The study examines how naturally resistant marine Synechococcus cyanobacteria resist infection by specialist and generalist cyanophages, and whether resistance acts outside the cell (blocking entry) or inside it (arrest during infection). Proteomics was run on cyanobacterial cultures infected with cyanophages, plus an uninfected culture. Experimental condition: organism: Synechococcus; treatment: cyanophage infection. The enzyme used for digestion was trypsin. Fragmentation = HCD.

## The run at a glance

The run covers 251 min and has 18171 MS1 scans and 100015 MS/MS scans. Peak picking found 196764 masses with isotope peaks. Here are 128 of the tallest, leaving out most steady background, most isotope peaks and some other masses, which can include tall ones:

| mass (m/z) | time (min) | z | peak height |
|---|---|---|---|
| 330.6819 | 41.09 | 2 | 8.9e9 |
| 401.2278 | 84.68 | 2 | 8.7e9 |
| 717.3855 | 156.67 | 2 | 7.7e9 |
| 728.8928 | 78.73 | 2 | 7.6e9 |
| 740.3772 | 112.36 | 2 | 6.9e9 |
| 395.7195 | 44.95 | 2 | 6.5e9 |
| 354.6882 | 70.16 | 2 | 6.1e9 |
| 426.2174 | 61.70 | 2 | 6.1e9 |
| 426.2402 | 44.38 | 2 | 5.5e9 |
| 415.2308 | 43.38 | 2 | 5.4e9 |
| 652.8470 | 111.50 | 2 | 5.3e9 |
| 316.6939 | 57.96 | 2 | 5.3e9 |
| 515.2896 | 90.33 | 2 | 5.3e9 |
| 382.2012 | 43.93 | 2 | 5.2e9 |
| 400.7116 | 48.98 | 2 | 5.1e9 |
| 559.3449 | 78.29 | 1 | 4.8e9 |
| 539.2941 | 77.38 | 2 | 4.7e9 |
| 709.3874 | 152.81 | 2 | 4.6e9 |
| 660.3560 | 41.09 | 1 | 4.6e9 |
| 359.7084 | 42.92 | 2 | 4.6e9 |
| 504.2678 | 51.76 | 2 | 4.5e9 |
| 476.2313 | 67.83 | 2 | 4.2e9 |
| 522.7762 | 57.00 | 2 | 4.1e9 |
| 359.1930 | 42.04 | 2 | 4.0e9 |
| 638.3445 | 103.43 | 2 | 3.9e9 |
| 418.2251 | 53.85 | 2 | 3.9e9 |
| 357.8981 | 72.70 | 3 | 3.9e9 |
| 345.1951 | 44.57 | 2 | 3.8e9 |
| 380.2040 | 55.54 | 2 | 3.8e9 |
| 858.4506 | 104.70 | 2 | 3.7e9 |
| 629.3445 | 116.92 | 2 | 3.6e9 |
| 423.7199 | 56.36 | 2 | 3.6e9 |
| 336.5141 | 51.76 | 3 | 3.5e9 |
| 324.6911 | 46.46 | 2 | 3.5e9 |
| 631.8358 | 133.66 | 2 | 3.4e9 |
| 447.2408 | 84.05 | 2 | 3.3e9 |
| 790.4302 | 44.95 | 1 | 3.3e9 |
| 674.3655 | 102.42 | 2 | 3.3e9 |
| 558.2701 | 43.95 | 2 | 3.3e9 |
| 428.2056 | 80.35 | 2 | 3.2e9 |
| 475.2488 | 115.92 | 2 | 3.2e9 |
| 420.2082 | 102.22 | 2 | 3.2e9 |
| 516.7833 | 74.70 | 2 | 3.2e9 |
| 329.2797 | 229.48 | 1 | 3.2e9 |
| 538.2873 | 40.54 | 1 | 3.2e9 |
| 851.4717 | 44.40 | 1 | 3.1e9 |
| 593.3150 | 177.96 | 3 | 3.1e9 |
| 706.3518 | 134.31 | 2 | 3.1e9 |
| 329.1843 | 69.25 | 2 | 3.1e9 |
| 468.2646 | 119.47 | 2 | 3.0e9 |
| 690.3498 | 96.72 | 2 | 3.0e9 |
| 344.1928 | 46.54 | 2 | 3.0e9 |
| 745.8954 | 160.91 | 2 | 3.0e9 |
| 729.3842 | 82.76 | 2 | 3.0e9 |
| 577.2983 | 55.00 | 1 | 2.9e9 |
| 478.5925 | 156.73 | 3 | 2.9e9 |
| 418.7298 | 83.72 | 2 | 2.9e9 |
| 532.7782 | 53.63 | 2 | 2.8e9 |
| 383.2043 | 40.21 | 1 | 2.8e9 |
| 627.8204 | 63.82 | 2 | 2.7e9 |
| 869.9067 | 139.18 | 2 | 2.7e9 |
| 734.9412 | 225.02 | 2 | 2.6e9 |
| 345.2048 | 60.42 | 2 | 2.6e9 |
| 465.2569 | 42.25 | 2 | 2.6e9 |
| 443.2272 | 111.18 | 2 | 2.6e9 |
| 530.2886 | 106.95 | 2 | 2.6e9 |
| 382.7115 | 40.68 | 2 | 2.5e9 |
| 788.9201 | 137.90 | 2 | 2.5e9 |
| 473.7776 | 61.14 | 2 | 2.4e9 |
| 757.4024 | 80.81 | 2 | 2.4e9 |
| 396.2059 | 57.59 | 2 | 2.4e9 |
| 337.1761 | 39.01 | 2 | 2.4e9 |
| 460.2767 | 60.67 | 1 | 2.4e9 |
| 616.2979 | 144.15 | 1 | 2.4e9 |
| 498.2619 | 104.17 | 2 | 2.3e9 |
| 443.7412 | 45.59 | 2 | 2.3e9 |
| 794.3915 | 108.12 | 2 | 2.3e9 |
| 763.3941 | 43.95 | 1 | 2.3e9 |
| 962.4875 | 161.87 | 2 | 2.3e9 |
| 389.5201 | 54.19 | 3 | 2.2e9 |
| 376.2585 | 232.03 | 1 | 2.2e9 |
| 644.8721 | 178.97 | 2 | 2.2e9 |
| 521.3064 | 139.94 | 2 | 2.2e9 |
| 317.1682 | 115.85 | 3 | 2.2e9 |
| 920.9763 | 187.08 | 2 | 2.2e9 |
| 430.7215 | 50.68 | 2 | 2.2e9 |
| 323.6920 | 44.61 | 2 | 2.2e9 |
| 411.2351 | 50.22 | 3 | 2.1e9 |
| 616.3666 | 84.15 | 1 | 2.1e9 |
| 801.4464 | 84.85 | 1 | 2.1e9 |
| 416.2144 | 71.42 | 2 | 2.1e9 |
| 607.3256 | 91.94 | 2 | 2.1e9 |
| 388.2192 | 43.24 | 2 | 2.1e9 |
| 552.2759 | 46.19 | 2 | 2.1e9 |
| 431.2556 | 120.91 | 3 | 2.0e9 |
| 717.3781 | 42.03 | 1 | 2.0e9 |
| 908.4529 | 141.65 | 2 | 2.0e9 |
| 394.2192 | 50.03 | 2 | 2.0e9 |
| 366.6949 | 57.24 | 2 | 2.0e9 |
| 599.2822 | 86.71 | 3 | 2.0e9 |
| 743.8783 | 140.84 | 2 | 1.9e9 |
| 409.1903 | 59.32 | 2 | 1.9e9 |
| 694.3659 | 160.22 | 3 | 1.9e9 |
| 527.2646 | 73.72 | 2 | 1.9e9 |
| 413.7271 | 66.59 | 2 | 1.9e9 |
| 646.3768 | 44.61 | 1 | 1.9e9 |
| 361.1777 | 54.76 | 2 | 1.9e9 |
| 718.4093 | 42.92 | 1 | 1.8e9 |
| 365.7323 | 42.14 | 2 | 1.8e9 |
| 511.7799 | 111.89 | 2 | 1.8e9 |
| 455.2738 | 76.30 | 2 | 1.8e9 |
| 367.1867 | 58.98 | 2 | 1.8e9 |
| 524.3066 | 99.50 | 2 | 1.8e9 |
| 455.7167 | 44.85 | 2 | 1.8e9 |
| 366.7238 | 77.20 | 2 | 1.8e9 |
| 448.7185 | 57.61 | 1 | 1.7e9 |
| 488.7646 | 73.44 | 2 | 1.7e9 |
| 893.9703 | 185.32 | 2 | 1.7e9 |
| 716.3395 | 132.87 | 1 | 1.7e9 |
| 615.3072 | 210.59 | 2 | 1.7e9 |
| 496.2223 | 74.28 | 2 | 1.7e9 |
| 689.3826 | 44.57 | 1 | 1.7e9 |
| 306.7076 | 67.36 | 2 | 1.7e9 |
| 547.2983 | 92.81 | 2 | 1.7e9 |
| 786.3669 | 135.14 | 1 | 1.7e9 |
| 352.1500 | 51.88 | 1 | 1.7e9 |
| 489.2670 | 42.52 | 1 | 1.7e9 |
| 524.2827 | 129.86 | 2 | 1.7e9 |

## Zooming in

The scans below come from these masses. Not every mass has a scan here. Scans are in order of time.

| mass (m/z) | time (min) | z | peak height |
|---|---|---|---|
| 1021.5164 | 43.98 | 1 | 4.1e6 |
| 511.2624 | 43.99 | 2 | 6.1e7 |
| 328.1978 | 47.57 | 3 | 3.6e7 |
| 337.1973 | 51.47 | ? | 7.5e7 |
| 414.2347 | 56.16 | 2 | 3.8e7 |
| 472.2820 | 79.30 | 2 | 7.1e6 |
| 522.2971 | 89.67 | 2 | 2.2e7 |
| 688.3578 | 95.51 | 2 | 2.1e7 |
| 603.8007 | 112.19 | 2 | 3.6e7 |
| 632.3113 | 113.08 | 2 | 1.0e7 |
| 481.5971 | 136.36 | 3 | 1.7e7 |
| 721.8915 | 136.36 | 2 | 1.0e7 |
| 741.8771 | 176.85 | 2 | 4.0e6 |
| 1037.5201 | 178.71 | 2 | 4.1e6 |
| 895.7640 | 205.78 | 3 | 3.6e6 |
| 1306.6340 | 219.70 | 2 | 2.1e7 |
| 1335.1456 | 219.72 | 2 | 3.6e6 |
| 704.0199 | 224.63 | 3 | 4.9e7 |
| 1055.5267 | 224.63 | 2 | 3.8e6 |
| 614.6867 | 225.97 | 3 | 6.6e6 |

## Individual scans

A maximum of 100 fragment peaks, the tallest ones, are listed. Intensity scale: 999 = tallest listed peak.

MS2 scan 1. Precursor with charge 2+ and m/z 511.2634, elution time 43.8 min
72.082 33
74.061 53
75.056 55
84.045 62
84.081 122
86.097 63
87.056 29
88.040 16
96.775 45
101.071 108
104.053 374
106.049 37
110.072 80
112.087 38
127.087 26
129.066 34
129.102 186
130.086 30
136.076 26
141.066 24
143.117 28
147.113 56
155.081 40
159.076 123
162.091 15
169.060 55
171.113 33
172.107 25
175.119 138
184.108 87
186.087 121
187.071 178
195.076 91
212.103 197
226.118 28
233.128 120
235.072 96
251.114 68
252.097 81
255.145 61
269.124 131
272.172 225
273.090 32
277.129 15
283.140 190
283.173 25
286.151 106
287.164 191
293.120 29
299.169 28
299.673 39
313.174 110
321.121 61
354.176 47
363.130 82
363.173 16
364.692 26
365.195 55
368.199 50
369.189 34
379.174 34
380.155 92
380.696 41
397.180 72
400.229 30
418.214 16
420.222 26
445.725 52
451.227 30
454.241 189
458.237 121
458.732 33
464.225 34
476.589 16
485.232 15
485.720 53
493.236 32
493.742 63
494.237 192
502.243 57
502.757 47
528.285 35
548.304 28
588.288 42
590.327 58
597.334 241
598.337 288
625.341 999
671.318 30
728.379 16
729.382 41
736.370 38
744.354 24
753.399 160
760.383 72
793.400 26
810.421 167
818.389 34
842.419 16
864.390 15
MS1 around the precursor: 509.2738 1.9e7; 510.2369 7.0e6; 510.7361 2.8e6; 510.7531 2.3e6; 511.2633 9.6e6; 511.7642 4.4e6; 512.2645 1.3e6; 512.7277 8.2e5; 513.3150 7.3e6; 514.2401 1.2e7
Peaks accounted for: 175.12 y1 +R, 272.17 y2 +P, 400.23 y3 +Q, 528.29 y4 +Q, 625.34 y5 +P, 313.17 y5(2+), 753.40 y6 +Q, 810.42 y7 +G, 454.24 y8(2+) +P, 212.10 b2 +NP, 269.12 b3 +G, 397.18 b4 +Q, 494.24 b5 +P, 255.15 y2-NH3, 736.37 y6-NH3, 793.40 y7-NH3, 445.73 y8-NH3(2+), 195.08 b2-NH3, 251.11 b3-H2O, 252.10 b3-NH3, 379.17 b4-H2O, 380.16 b4-NH3, 87.06 a1, 184.11 a2, 369.19 a4, 127.09 internal PG-CO, 155.08 internal PG, 186.09 internal GQ, 226.12 internal QP, 283.14 internal PGQ, 354.18 internal QPQ, 451.23 internal PQQP, 84.05 imm. Q-NH3, 101.07 imm. Q, 112.09 imm. R-NH3
First choice: NPGQPQQPR
ID confidence: 0.99
Not ruled out: nothing close

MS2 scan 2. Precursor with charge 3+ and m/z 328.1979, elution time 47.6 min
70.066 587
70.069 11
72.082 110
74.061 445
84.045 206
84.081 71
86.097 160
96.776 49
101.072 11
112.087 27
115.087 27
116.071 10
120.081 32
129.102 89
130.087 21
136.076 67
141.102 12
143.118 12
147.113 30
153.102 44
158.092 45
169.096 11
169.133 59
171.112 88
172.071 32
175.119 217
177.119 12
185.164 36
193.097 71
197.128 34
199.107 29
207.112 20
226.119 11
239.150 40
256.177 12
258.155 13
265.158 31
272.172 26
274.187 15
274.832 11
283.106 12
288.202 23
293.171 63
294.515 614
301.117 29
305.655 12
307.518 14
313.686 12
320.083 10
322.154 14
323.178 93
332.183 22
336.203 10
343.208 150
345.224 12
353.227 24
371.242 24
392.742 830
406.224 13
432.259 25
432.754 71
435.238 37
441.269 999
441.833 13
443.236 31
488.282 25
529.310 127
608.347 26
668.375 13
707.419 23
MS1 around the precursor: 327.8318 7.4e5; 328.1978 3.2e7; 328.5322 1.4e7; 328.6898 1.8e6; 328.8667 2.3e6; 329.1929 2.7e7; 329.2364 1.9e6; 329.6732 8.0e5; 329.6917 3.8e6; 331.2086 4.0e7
Peaks accounted for: 175.12 y1 +R, 274.19 y2 +V, 345.22 y3 +A, 432.26 y4 +S, 529.31 y5 +P, 265.16 y5(2+), 343.21 y6(2+) +R, 392.74 y7(2+) +V, 441.27 y8(2+) +P, 294.52 y8(3+), 199.11 b2 +TP, 158.09 y1-NH3, 256.18 y2-H2O, 432.75 y8-NH3(2+), 74.06 a1, 171.11 a2, 169.13 internal PV-CO, 197.13 internal PV, 353.23 internal PVR, 608.35 internal PVRPSA, 70.07 imm. P, 72.08 imm. V, 112.09 imm. R-NH3
First choice: TPVRPSAVR
ID confidence: 0.99
Not ruled out: nothing close

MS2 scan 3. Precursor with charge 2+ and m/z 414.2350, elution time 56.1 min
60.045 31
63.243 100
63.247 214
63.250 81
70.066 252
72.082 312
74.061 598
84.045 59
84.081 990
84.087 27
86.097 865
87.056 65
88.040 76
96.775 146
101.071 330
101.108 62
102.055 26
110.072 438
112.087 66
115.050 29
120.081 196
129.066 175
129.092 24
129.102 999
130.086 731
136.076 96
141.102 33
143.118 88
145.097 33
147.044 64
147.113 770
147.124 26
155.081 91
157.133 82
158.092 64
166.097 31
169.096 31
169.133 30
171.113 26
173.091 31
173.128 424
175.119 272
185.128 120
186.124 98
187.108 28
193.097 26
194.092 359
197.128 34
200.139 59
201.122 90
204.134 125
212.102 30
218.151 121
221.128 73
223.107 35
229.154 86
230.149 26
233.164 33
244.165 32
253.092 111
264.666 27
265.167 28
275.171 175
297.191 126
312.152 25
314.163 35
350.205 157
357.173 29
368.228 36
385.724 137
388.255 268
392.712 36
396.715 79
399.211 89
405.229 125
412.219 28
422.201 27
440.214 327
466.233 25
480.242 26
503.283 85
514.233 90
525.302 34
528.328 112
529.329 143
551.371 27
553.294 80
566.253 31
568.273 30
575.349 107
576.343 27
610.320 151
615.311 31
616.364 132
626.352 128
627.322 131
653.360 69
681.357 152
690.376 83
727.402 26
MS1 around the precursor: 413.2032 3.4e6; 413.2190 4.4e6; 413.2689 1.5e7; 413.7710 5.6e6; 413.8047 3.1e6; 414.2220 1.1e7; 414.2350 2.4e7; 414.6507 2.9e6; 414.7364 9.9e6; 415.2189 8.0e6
Peaks accounted for: none
First choice: not identified

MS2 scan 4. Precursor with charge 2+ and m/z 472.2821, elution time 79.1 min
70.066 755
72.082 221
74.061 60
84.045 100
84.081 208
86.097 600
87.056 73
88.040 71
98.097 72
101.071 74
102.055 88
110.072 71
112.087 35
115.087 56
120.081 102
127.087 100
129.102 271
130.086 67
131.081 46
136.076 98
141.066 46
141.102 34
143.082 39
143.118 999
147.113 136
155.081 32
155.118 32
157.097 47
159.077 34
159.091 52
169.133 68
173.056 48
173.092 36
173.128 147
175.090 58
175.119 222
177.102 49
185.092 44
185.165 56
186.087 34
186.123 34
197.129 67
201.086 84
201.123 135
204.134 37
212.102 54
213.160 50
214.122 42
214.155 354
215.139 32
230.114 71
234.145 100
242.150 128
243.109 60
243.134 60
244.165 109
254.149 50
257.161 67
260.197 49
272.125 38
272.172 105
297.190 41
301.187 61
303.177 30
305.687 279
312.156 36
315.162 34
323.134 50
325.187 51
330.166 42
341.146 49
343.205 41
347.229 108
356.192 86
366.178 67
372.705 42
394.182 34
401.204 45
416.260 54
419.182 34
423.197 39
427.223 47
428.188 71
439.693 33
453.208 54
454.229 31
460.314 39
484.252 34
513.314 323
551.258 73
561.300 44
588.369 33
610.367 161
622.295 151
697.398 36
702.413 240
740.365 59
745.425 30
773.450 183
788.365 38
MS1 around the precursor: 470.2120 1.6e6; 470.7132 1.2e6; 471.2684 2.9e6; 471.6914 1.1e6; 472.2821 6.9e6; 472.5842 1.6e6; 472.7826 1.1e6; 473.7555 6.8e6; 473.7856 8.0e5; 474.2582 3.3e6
Peaks accounted for: 147.11 y1 +K, 234.15 y2 +S, 347.23 y3 +L, 460.31 y4 +I, 588.37 y5 +Q, 702.41 y6 +N, 773.45 y7 +A, 242.15 b2 +(+57.02)-LA, 356.19 b3 +N, 484.25 b4 +Q, 129.10 y1-H2O, 130.09 y1-NH3, 143.12 a1, 214.16 a2, 84.05 imm. Q-NH3, 84.08 imm. K-NH3, 86.10 imm. L/I, 87.06 imm. N, 101.07 imm. Q
First choice: (+57.02)-LANQILSK
ID confidence: 0.75
Not ruled out: none of these - 0.25

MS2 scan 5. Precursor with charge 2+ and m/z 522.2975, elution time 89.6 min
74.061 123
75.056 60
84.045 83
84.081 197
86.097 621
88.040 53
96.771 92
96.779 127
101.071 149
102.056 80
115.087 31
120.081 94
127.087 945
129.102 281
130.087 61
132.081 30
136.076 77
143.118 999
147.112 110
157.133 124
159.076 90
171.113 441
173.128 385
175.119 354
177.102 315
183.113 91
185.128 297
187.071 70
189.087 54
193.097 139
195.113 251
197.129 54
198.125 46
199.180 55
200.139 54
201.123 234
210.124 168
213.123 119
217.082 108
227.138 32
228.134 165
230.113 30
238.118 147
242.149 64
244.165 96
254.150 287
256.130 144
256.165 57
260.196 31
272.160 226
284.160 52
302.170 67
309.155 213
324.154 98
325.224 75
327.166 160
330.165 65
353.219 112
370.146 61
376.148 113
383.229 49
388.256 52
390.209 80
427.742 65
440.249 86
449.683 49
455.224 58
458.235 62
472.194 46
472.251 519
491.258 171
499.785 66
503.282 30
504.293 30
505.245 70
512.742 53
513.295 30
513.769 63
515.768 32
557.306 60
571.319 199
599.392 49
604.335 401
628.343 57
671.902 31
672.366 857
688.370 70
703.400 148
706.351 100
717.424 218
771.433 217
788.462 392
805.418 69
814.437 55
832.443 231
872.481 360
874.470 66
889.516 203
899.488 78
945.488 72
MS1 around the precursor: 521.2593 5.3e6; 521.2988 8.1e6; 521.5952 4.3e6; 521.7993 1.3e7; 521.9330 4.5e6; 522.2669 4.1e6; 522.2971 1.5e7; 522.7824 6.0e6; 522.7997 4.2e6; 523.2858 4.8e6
Peaks accounted for: 175.12 y1 +R, 390.21 y4 +GAS, 491.26 y5 +T, 604.34 y6 +I, 717.42 y7 +L, 788.46 y8 +A, 889.52 y9 +T, 256.13 b2 +(+57.02)-PT, 327.17 b3 +A, 440.25 b4 +L, 771.43 y8-NH3, 872.48 y9-NH3, 238.12 b2-H2O, 309.16 b3-H2O, 127.09 a1, 228.13 a2, 513.30 prec-H2O(2+), 230.11 internal TGA, 254.15 internal ITG-H2O, 272.16 internal ITG, 74.06 imm. T, 86.10 imm. L/I
First choice: (+57.02)-PTALITGASR
ID confidence: 0.85
Not ruled out: none of these - 0.15

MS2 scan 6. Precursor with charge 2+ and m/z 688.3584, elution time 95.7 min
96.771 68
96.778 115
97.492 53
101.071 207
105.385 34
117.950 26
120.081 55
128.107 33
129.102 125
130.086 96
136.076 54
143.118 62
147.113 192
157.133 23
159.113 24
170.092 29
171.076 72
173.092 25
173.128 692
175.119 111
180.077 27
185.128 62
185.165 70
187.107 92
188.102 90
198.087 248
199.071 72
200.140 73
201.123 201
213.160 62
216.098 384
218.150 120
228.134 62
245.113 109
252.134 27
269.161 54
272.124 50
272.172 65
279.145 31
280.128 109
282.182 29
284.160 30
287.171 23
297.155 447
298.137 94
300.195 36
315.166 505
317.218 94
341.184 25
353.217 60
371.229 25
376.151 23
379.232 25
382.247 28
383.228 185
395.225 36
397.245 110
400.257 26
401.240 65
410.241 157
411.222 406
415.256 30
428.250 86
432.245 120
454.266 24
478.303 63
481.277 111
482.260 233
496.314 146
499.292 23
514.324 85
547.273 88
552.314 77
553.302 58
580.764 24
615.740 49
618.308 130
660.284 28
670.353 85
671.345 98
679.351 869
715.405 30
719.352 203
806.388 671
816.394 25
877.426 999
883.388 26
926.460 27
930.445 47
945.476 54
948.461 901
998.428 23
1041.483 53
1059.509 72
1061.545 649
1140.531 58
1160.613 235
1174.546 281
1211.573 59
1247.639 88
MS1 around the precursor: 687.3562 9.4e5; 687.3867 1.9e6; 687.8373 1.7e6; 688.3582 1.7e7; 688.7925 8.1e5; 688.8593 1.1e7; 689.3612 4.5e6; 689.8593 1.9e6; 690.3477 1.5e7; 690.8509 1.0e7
Peaks accounted for: 147.11 y1 +K, 218.15 y2 +A, 317.22 y3 +V, 432.25 y4 +D, 547.27 y5 +D, 618.31 y6 +A, 719.35 y7 +T, 806.39 y8 +S, 877.43 y9 +A, 948.46 y10 +A, 1061.55 y11 +L, 1160.61 y12 +V, 1247.64 y13 +S, 216.10 b2 +QS, 315.17 b3 +V, 428.25 b4 +L, 499.29 b5 +A, 129.10 y1-H2O, 130.09 y1-NH3, 200.14 y2-H2O, 201.12 y2-NH3, 300.20 y3-NH3, 930.45 y10-H2O, 198.09 b2-H2O, 199.07 b2-NH3, 297.16 b3-H2O, 298.14 b3-NH3, 410.24 b4-H2O, 411.22 b4-NH3, 481.28 b5-H2O, 482.26 b5-NH3, 552.31 b6-H2O, 553.30 b6-NH3, 926.46 b10-H2O, 1041.48 b11-H2O, 101.07 a1, 188.10 a2, 287.17 a3, 400.26 a4, 679.35 prec-H2O(2+), 157.13 internal LA-CO, 159.11 internal SV-CO, 173.09 internal TA, 185.13 internal LA, 185.17 internal VL-CO, 187.11 internal SV, 213.16 internal VL, 371.23 internal SVLA
First choice: QSVLAASTADDVAK
ID confidence: 0.99
Not ruled out: nothing close

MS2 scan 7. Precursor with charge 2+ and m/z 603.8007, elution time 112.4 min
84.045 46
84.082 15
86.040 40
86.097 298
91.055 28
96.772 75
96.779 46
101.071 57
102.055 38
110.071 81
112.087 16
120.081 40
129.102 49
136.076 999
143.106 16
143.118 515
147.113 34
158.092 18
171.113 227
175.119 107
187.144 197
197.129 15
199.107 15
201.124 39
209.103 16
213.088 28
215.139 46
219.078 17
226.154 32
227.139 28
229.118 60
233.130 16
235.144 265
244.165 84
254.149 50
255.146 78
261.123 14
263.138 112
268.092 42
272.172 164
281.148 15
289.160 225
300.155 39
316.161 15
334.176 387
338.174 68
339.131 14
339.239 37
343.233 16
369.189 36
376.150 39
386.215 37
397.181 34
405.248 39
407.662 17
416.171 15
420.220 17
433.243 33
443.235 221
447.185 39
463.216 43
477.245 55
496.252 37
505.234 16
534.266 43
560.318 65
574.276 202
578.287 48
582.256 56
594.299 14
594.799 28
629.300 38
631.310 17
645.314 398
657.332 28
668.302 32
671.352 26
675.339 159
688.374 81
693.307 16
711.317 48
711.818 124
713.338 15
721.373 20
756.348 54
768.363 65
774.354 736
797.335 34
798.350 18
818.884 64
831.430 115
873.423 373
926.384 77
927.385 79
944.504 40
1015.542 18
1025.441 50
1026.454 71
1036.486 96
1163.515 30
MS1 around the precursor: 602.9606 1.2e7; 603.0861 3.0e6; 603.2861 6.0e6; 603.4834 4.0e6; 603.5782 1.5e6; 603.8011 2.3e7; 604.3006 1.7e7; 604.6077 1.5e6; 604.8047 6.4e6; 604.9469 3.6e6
Peaks accounted for: 175.12 y1 +R, 272.17 y2 +P, 386.22 y3 +N, 443.24 y4 +G, 574.28 y5 +M, 645.31 y6 +A, 774.35 y7 +E, 873.42 y8 +V, 1036.49 y9 +Y, 171.11 b2 +GL, 334.18 b3 +Y, 433.24 b4 +V, 158.09 y1-NH3, 255.15 y2-NH3, 369.19 y3-NH3, 756.35 y7-H2O, 143.12 a2, 405.25 a4, 594.80 prec-H2O(2+), 201.12 internal VE-CO, 229.12 internal VE, 235.14 internal YV-CO, 263.14 internal YV, 300.16 internal VEA, 463.22 internal YVEA, 84.05 imm. E-H2O, 86.10 imm. L/I, 102.06 imm. E, 112.09 imm. R-NH3, 136.08 imm. Y
First choice: GLYVEAMGNPR
ID confidence: 0.99
Not ruled out: nothing close

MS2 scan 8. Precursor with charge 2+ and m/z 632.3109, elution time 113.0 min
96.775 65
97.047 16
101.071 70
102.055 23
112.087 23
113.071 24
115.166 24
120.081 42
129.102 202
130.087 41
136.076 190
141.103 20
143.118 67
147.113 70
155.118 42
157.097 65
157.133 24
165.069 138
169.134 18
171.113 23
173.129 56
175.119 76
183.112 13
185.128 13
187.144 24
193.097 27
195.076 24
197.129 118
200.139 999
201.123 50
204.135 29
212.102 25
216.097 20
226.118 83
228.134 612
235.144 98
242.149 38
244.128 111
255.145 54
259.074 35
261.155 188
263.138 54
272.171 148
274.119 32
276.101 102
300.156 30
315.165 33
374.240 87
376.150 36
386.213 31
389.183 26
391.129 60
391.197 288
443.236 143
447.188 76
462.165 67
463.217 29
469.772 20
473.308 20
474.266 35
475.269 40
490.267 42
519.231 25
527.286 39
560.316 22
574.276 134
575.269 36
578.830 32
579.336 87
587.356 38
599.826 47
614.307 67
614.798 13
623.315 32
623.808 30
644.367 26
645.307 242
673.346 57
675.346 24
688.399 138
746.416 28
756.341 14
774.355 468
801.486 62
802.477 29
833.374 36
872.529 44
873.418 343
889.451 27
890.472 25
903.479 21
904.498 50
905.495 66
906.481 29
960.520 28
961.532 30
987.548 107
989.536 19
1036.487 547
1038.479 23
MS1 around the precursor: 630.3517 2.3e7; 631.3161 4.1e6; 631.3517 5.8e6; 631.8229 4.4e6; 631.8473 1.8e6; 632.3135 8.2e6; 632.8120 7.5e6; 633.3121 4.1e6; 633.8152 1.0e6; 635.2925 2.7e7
Against scan 7, the neutral mass is about 57.02 Da heavier. The peaks in common include scan 7's y2, y3, y4, y5, y6, y7, y8 and y9. Moved by the same mass: scan 7's b2 to 228.13, b3 to 391.20, b4 to 490.27.
Peaks accounted for: 175.12 y1 +R, 272.17 y2 +P, 386.21 y3 +N, 443.24 y4 +G, 574.28 y5 +M, 645.31 y6 +A, 774.36 y7 +E, 873.42 y8 +V, 1036.49 y9 +Y, 228.13 b2 +(+57.02)-GL, 391.20 b3 +Y, 490.27 b4 +V, 255.15 y2-NH3, 756.34 y7-H2O, 200.14 a2, 212.10 internal NP, 235.14 internal YV-CO, 263.14 internal YV, 300.16 internal VEA, 463.22 internal YVEA, 102.06 imm. E, 112.09 imm. R-NH3, 136.08 imm. Y
First choice: (+57.02)-GLYVEAMGNPR
ID confidence: 0.70
Not ruled out: none of these - 0.30

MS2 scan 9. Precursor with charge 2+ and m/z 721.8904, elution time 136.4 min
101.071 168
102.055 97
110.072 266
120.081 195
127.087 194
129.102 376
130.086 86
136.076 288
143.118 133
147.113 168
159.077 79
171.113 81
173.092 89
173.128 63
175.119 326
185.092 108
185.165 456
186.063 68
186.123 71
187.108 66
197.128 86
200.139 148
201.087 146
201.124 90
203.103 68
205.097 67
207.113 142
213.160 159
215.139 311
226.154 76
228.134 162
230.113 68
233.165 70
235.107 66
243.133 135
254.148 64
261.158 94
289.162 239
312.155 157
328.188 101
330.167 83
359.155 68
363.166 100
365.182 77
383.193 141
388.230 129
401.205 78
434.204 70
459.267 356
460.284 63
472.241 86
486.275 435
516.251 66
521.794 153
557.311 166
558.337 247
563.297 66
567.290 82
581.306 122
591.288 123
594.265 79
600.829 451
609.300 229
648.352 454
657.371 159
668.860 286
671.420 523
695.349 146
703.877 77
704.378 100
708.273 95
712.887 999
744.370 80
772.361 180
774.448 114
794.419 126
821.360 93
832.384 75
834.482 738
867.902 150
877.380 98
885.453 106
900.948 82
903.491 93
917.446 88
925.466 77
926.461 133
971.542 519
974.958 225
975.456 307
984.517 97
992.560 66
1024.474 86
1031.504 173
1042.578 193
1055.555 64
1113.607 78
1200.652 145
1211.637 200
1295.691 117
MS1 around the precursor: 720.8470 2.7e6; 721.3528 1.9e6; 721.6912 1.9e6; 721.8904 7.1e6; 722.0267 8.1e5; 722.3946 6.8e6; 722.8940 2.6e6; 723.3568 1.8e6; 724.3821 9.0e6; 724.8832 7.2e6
Peaks accounted for: 175.12 y1 +R, 289.16 y3 +GG, 388.23 y4 +V, 459.27 y5 +A, 558.34 y6 +V, 671.42 y7 +L, 834.48 y8 +Y, 971.54 y9 +H, 486.28 y9(2+), 1042.58 y10 +A, 521.79 y10(2+), 1113.61 y11 +A, 557.31 y11(2+), 1200.65 y12 +S, 600.83 y12(2+), 657.37 y13(2+) +L, 243.13 b2 +EL, 330.17 b3 +S, 401.21 b4 +A, 472.24 b5 +A, 609.30 b6 +H, 772.36 b7 +Y, 885.45 b8 +L, 984.52 b9 +V, 1055.56 b10 +A, 1211.64 b12 +VG, 312.16 b3-H2O, 383.19 b4-H2O, 591.29 b6-H2O, 102.06 a1, 215.14 a2, 581.31 a6, 744.37 a7, 712.89 prec-H2O(2+), 143.12 internal VA-CO, 159.08 internal SA, 171.11 internal VA, 173.13 internal LS-CO, 185.17 internal LV-CO, 201.12 internal LS, 213.16 internal LV, 228.13 internal AVG, 230.11 internal SAA, 110.07 imm. H, 136.08 imm. Y
First choice: ELSAAHYLVAVGGR
ID confidence: 0.99
Not ruled out: nothing close

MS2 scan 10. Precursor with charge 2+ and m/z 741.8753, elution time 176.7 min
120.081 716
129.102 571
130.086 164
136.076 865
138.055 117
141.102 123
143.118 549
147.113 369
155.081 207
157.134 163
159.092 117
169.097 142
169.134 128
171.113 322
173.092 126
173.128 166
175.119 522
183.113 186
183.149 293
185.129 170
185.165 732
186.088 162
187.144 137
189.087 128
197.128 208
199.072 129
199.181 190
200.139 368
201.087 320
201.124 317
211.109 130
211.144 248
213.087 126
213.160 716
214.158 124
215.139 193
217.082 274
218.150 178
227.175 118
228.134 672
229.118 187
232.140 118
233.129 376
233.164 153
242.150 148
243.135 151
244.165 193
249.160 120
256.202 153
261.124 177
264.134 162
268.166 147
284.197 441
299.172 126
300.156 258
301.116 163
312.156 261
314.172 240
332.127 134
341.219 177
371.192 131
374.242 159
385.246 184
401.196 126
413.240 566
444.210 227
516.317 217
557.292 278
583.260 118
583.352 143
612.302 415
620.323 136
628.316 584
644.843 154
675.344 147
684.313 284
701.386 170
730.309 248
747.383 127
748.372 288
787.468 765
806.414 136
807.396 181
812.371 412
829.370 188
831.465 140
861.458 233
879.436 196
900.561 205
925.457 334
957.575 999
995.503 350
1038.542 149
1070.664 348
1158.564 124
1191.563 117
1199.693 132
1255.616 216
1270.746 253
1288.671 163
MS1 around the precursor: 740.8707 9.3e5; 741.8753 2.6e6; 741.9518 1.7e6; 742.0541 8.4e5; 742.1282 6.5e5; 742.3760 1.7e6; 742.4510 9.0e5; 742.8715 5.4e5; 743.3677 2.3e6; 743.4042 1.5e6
Peaks accounted for: 175.12 y1 +R, 684.31 y6, 812.37 y7 +Q, 925.46 y8 +L, 1038.54 y9 +L, 217.08 b2 +DT, 444.21 b4 +LN, 557.29 b5 +L, 748.37 y7-CH4SO, 861.46 y8-CH4SO, 675.34 y12-NH3(2+), 199.07 b2-H2O, 312.16 b3-H2O, 189.09 a2, 120.08 imm. F
First choice: DTLNLLQTGFGM(+15.99)R picked at isotope +1
ID confidence: 0.95
Not ruled out: nothing close

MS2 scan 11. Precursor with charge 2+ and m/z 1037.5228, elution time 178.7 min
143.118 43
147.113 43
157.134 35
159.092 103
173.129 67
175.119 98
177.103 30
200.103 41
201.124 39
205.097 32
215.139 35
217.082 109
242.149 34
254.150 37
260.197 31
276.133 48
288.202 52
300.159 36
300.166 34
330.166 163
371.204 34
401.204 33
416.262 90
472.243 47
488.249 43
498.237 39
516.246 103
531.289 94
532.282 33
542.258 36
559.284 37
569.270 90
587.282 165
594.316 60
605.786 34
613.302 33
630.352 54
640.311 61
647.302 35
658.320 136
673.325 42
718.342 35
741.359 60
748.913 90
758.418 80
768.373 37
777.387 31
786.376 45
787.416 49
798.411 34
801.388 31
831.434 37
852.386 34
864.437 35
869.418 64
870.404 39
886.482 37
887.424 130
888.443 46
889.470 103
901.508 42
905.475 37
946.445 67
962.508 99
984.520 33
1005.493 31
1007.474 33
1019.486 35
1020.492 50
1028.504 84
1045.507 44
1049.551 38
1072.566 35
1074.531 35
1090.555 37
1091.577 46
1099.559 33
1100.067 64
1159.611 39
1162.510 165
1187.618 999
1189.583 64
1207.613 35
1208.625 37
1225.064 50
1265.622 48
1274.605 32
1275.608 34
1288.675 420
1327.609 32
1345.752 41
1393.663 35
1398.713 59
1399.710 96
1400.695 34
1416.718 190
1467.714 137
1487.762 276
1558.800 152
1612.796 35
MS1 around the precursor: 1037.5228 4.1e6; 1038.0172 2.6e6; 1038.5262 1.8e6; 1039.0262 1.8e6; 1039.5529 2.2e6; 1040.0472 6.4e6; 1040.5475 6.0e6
Peaks accounted for: 175.12 y1 +R, 288.20 y2 +L, 416.26 y3 +Q, 531.29 y4 +D, 630.35 y5 +V, 758.42 y6 +Q, 905.48 y7 +F, 962.51 y8 +G, 1090.56 y9 +Q, 1187.62 y10 +P, 594.32 y10(2+), 1288.68 y11 +T, 1416.72 y12 +Q, 1487.76 y13 +A, 1558.80 y14 +A, 217.08 b2 +SE, 330.17 b3 +L, 516.25 b4 +W, 587.28 b5 +A, 658.32 b6 +A, 786.38 b7 +Q, 887.42 b8 +T, 1072.57 y9-H2O, 1398.71 y12-H2O, 1399.71 y12-NH3, 864.44 y15-NH3(2+), 498.24 b4-H2O, 569.27 b5-H2O, 640.31 b6-H2O, 768.37 b7-H2O, 869.42 b8-H2O, 870.40 b8-NH3, 488.25 a4, 559.28 a5, 177.10 internal GF-CO, 200.10 internal AQ, 205.10 internal GF, 242.15 internal QL, 276.13 internal FQ, 159.09 imm. W
First choice: SELWAAQTPQGFQVDQLR
ID confidence: 0.99
Not ruled out: nothing close

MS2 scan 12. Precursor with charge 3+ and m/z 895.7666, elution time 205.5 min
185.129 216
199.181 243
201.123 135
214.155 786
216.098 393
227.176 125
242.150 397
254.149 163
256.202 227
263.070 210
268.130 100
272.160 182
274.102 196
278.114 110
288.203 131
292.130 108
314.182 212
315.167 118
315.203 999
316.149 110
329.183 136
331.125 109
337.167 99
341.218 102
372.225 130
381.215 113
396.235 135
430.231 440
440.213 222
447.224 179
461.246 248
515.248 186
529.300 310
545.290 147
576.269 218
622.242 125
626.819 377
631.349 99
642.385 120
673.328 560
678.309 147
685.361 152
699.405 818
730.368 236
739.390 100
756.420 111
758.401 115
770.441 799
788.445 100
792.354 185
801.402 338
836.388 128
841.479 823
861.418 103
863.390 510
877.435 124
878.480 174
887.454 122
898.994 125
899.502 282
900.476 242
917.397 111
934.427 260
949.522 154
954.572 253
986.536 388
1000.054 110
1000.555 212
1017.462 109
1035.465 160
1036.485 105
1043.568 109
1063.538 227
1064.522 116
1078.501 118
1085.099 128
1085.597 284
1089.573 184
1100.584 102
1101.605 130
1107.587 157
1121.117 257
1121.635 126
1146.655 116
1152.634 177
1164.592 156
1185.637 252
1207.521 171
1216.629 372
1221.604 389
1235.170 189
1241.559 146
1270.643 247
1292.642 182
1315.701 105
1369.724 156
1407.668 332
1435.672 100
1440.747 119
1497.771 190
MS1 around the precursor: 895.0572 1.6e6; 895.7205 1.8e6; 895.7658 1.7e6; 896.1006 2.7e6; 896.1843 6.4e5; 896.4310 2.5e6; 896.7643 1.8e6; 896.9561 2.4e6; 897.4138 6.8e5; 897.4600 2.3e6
Peaks accounted for: 315.20 y3 +PAK, 430.23 y4 +D, 529.30 y5 +V, 642.39 y6 +I, 699.41 y7 +G, 770.44 y8 +A, 841.48 y9 +A, 954.57 y10 +L, 1101.61 y11 +M(+15.99), 1216.63 y12 +D, 1315.70 y13 +V, 242.15 b2 +(+57.02)-AI, 329.18 b3 +S, 515.25 b5 +EG, 678.31 b6 +Y, 792.35 b7 +N, 863.39 b8 +A, 934.43 b9 +A, 1035.47 b10 +T, 1207.52 b12 +GD, 201.12 y2-NH3, 1152.63 y12-CH4SO, 440.21 b4-H2O, 917.40 b9-NH3, 1017.46 b10-H2O, 214.16 a2, 274.10 internal SEG, 341.22 internal AGIV
First choice: (+57.02)-AISEGYNAATGDYVDM(+15.99)LAAGIVDPAK
ID confidence: 0.55
Not ruled out: AISE(+57.02)GYNAATGDYVDM(+15.99)LAAGIVDPAK - 0.15; none of these - 0.30
Positional isomers that this scan does not fully resolve.

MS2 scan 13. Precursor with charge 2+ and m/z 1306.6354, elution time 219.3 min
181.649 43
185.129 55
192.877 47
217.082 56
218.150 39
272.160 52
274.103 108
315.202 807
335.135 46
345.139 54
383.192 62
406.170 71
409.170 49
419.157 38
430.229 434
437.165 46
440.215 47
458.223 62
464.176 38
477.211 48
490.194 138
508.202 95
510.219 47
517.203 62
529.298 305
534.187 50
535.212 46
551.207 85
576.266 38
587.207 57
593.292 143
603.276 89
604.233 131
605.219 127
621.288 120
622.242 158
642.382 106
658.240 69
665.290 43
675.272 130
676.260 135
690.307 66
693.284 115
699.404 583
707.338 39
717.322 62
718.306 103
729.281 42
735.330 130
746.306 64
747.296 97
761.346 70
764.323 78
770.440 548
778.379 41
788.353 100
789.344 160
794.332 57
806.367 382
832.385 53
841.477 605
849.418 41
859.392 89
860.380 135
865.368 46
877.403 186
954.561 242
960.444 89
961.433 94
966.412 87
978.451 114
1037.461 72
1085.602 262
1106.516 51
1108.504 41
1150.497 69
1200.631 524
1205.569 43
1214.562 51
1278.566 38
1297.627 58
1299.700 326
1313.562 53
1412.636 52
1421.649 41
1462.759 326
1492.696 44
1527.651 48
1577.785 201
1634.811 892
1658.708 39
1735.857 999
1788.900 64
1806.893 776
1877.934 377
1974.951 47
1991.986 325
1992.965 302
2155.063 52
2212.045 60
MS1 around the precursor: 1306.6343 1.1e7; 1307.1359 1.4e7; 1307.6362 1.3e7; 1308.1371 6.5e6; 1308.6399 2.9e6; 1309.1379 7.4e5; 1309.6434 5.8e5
Peaks accounted for: 218.15 y2 +AK, 315.20 y3 +P, 430.23 y4 +D, 529.30 y5 +V, 642.38 y6 +I, 699.40 y7 +G, 770.44 y8 +A, 841.48 y9 +A, 954.56 y10 +L, 1085.60 y11 +M, 1200.63 y12 +D, 1299.70 y13 +V, 1462.76 y14 +Y, 1577.79 y15 +D, 1634.81 y16 +G, 1735.86 y17 +T, 1806.89 y18 +A, 1877.93 y19 +A, 1991.99 y20 +N, 2212.05 y22 +GY, 1214.56 y24(2+) +SE, 185.13 b2 +AI, 272.16 b3 +S, 458.22 b5 +EG, 621.29 b6 +Y, 735.33 b7 +N, 806.37 b8 +A, 877.40 b9 +A, 978.45 b10 +T, 1150.50 b12 +GD, 1313.56 b13 +Y, 1412.64 b14 +V, 1527.65 b15 +D, 1658.71 b16 +M, 1974.95 y20-NH3, 1205.57 y24-H2O(2+), 383.19 b4-H2O, 440.22 b5-H2O, 603.28 b6-H2O, 717.32 b7-H2O, 718.31 b7-NH3, 788.35 b8-H2O, 789.34 b8-NH3, 859.39 b9-H2O, 860.38 b9-NH3, 960.44 b10-H2O, 961.43 b10-NH3, 593.29 a6, 707.34 a7, 1297.63 prec-H2O(2+), 217.08 internal SE, 274.10 internal SEG, 335.14 internal GYN, 345.14 internal ATGD, 406.17 internal GYNA, 437.17 internal SEGY, 464.18 internal EGYN
First choice: AISEGYNAATGDYVDMLAAGIVDPAK
ID confidence: 0.99
Not ruled out: nothing close

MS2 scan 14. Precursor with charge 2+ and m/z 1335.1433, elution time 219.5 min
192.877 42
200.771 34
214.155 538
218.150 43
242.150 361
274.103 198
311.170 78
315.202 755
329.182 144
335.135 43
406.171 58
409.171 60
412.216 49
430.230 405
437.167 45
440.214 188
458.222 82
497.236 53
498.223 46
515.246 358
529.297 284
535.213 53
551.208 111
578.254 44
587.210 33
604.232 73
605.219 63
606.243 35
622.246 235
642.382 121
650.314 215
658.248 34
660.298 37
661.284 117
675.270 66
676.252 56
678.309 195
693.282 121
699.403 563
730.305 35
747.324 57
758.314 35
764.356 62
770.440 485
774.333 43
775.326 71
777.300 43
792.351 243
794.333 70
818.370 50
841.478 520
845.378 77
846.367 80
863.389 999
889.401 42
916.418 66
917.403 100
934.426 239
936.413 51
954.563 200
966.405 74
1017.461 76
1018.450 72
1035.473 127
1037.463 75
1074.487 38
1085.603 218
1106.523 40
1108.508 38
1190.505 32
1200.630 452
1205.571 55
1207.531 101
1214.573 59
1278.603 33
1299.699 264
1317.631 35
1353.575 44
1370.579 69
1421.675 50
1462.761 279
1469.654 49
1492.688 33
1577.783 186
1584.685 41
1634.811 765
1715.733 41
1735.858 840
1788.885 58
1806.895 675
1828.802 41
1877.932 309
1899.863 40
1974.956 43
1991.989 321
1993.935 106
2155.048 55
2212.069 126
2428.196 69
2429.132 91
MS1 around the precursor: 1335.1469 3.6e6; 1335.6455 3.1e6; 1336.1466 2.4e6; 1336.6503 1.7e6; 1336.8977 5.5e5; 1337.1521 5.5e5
Peaks accounted for: none
First choice: unassigned

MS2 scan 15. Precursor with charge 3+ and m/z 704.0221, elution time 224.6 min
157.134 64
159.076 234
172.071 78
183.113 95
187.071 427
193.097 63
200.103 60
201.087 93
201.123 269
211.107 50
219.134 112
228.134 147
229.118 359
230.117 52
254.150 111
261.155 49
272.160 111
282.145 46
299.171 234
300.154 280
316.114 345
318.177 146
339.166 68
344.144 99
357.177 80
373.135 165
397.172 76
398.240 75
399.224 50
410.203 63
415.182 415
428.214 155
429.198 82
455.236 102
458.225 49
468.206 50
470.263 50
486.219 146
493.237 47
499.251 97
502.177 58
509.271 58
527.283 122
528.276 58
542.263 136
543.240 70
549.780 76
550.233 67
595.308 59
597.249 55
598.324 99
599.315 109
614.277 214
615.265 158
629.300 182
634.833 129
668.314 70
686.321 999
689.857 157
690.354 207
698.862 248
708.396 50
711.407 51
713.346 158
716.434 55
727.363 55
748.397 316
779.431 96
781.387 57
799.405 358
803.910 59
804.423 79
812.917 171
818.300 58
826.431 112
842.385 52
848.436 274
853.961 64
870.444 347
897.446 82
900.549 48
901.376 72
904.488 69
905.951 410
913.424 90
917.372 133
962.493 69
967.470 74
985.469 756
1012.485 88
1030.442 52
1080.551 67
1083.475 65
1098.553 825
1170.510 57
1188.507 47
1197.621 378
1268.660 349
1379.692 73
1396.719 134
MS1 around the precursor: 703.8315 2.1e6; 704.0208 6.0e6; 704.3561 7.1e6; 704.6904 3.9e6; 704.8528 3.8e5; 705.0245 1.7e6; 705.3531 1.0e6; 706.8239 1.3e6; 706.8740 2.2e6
Peaks accounted for: 261.16 y3 +GGK, 318.18 y4 +G, 455.24 y5 +H, 542.26 y6 +S, 629.30 y7 +S, 686.32 y8 +G, 799.41 y9 +I, 870.44 y10 +A, 985.47 y11 +D, 493.24 y11(2+), 1098.55 y12 +I, 549.78 y12(2+), 1197.62 y13 +V, 599.32 y13(2+), 1268.66 y14 +A, 634.83 y14(2+), 1396.72 y15 +Q, 698.86 y15(2+), 748.40 y16(2+) +V, 812.92 y17(2+) +E, 848.44 y18(2+) +A, 905.95 y19(2+) +D, 962.49 y20(2+) +I, 187.07 b2 +AD, 300.15 b3 +I, 415.18 b4 +D, 486.22 b5 +A, 615.27 b6 +E, 842.39 b8 +VQ, 913.42 b9 +A, 1012.49 b10 +V, 668.31 y8-H2O, 1080.55 y12-H2O, 1379.69 y15-NH3, 689.86 y15-H2O(2+), 690.35 y15-NH3(2+), 803.91 y17-H2O(2+), 282.15 b3-H2O, 397.17 b4-H2O, 468.21 b5-H2O, 597.25 b6-H2O, 159.08 a2, 272.16 a3, 458.23 a5, 172.07 internal GGG, 200.10 internal QA, 201.09 internal AE, 201.12 internal DI-CO, 228.13 internal VQ, 229.12 internal DI, 299.17 internal VQA, 316.11 internal DAE, 339.17 internal EVQ-H2O, 344.14 internal DID, 357.18 internal EVQ, 398.24 internal VQAV, 399.22 internal AVID, 428.21 internal AEVQ, 429.20 internal IDAE
First choice: ADIDAEVQAVIDAIGSSHGGGK
ID confidence: 0.99
Not ruled out: nothing close

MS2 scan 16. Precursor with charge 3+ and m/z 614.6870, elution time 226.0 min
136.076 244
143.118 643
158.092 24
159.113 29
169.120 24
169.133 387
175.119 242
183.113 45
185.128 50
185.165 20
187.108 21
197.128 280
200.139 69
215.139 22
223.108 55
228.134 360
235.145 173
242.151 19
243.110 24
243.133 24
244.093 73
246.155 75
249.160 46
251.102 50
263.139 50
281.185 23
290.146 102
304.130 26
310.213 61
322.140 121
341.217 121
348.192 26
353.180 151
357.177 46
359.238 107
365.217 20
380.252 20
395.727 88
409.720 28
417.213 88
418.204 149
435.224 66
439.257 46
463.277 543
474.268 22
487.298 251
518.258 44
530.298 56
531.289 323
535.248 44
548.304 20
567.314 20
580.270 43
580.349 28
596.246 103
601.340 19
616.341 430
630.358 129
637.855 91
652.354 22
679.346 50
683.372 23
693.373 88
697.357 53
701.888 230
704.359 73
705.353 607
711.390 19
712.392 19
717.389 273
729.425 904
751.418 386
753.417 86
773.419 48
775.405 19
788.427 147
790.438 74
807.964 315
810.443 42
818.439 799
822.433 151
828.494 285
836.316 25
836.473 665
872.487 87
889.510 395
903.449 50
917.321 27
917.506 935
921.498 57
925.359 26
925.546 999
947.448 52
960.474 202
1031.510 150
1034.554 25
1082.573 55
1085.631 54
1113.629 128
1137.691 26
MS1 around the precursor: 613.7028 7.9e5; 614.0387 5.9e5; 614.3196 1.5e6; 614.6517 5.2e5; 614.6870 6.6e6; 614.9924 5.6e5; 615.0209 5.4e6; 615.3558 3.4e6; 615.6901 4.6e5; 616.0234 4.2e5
Peaks accounted for: 175.12 y1 +R, 246.16 y2 +A, 828.49 y7, 925.55 y8 +P, 463.28 y8(2+), 1137.69 y10 +LV, 637.86 y11(2+) +D(+21.98), 701.89 y12(2+) +Q, 751.42 y13(2+) +V, 807.96 y14(2+) +L, 228.13 b2 +IN, 341.22 b3 +L, 705.35 b6 +VQD(+21.98), 818.44 b7 +L, 917.51 b8 +V, 158.09 y1-NH3, 693.37 y12-NH3(2+), 200.14 a2, 790.44 a7, 889.51 a8, 169.13 internal VP-CO, 197.13 internal VP, 215.14 internal LE-CO, 243.13 internal LE, 251.10 internal D(+21.98)L, 310.21 internal LVP, 357.18 internal EQV
First choice: INLVQDLVPILEQVAR and a sodium ion in place of a proton (+21.982 Da), position not fixed by the fragments
ID confidence: 0.90
Not ruled out: nothing close

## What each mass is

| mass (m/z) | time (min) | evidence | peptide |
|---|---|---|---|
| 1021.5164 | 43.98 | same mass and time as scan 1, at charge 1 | NPGQPQQPR |
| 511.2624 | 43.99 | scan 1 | NPGQPQQPR |
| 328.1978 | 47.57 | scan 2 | TPVRPSAVR |
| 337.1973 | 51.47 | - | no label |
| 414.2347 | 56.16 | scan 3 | no label |
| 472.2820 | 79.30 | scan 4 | (+57.02)-LANQILSK (uncertain) |
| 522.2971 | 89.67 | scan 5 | (+57.02)-PTALITGASR |
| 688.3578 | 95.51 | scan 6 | QSVLAASTADDVAK |
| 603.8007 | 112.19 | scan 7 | GLYVEAMGNPR |
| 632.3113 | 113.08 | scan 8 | (+57.02)-GLYVEAMGNPR (uncertain) |
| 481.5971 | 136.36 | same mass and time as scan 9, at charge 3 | ELSAAHYLVAVGGR |
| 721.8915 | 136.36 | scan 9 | ELSAAHYLVAVGGR |
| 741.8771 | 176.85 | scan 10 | DTLNLLQTGFGM(+15.99)R picked at isotope +1 |
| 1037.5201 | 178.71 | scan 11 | SELWAAQTPQGFQVDQLR |
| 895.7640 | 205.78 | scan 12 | (+57.02)-AISEGYNAATGDYVDM(+15.99)LAAGIVDPAK (uncertain) |
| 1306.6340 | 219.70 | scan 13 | AISEGYNAATGDYVDMLAAGIVDPAK |
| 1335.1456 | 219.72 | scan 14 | no label |
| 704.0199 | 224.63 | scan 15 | ADIDAEVQAVIDAIGSSHGGGK |
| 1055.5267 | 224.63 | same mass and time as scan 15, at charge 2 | ADIDAEVQAVIDAIGSSHGGGK |
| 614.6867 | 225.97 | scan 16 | INLVQDLVPILEQVAR with a sodium ion in place of a proton (+21.982 Da); the site is not settled |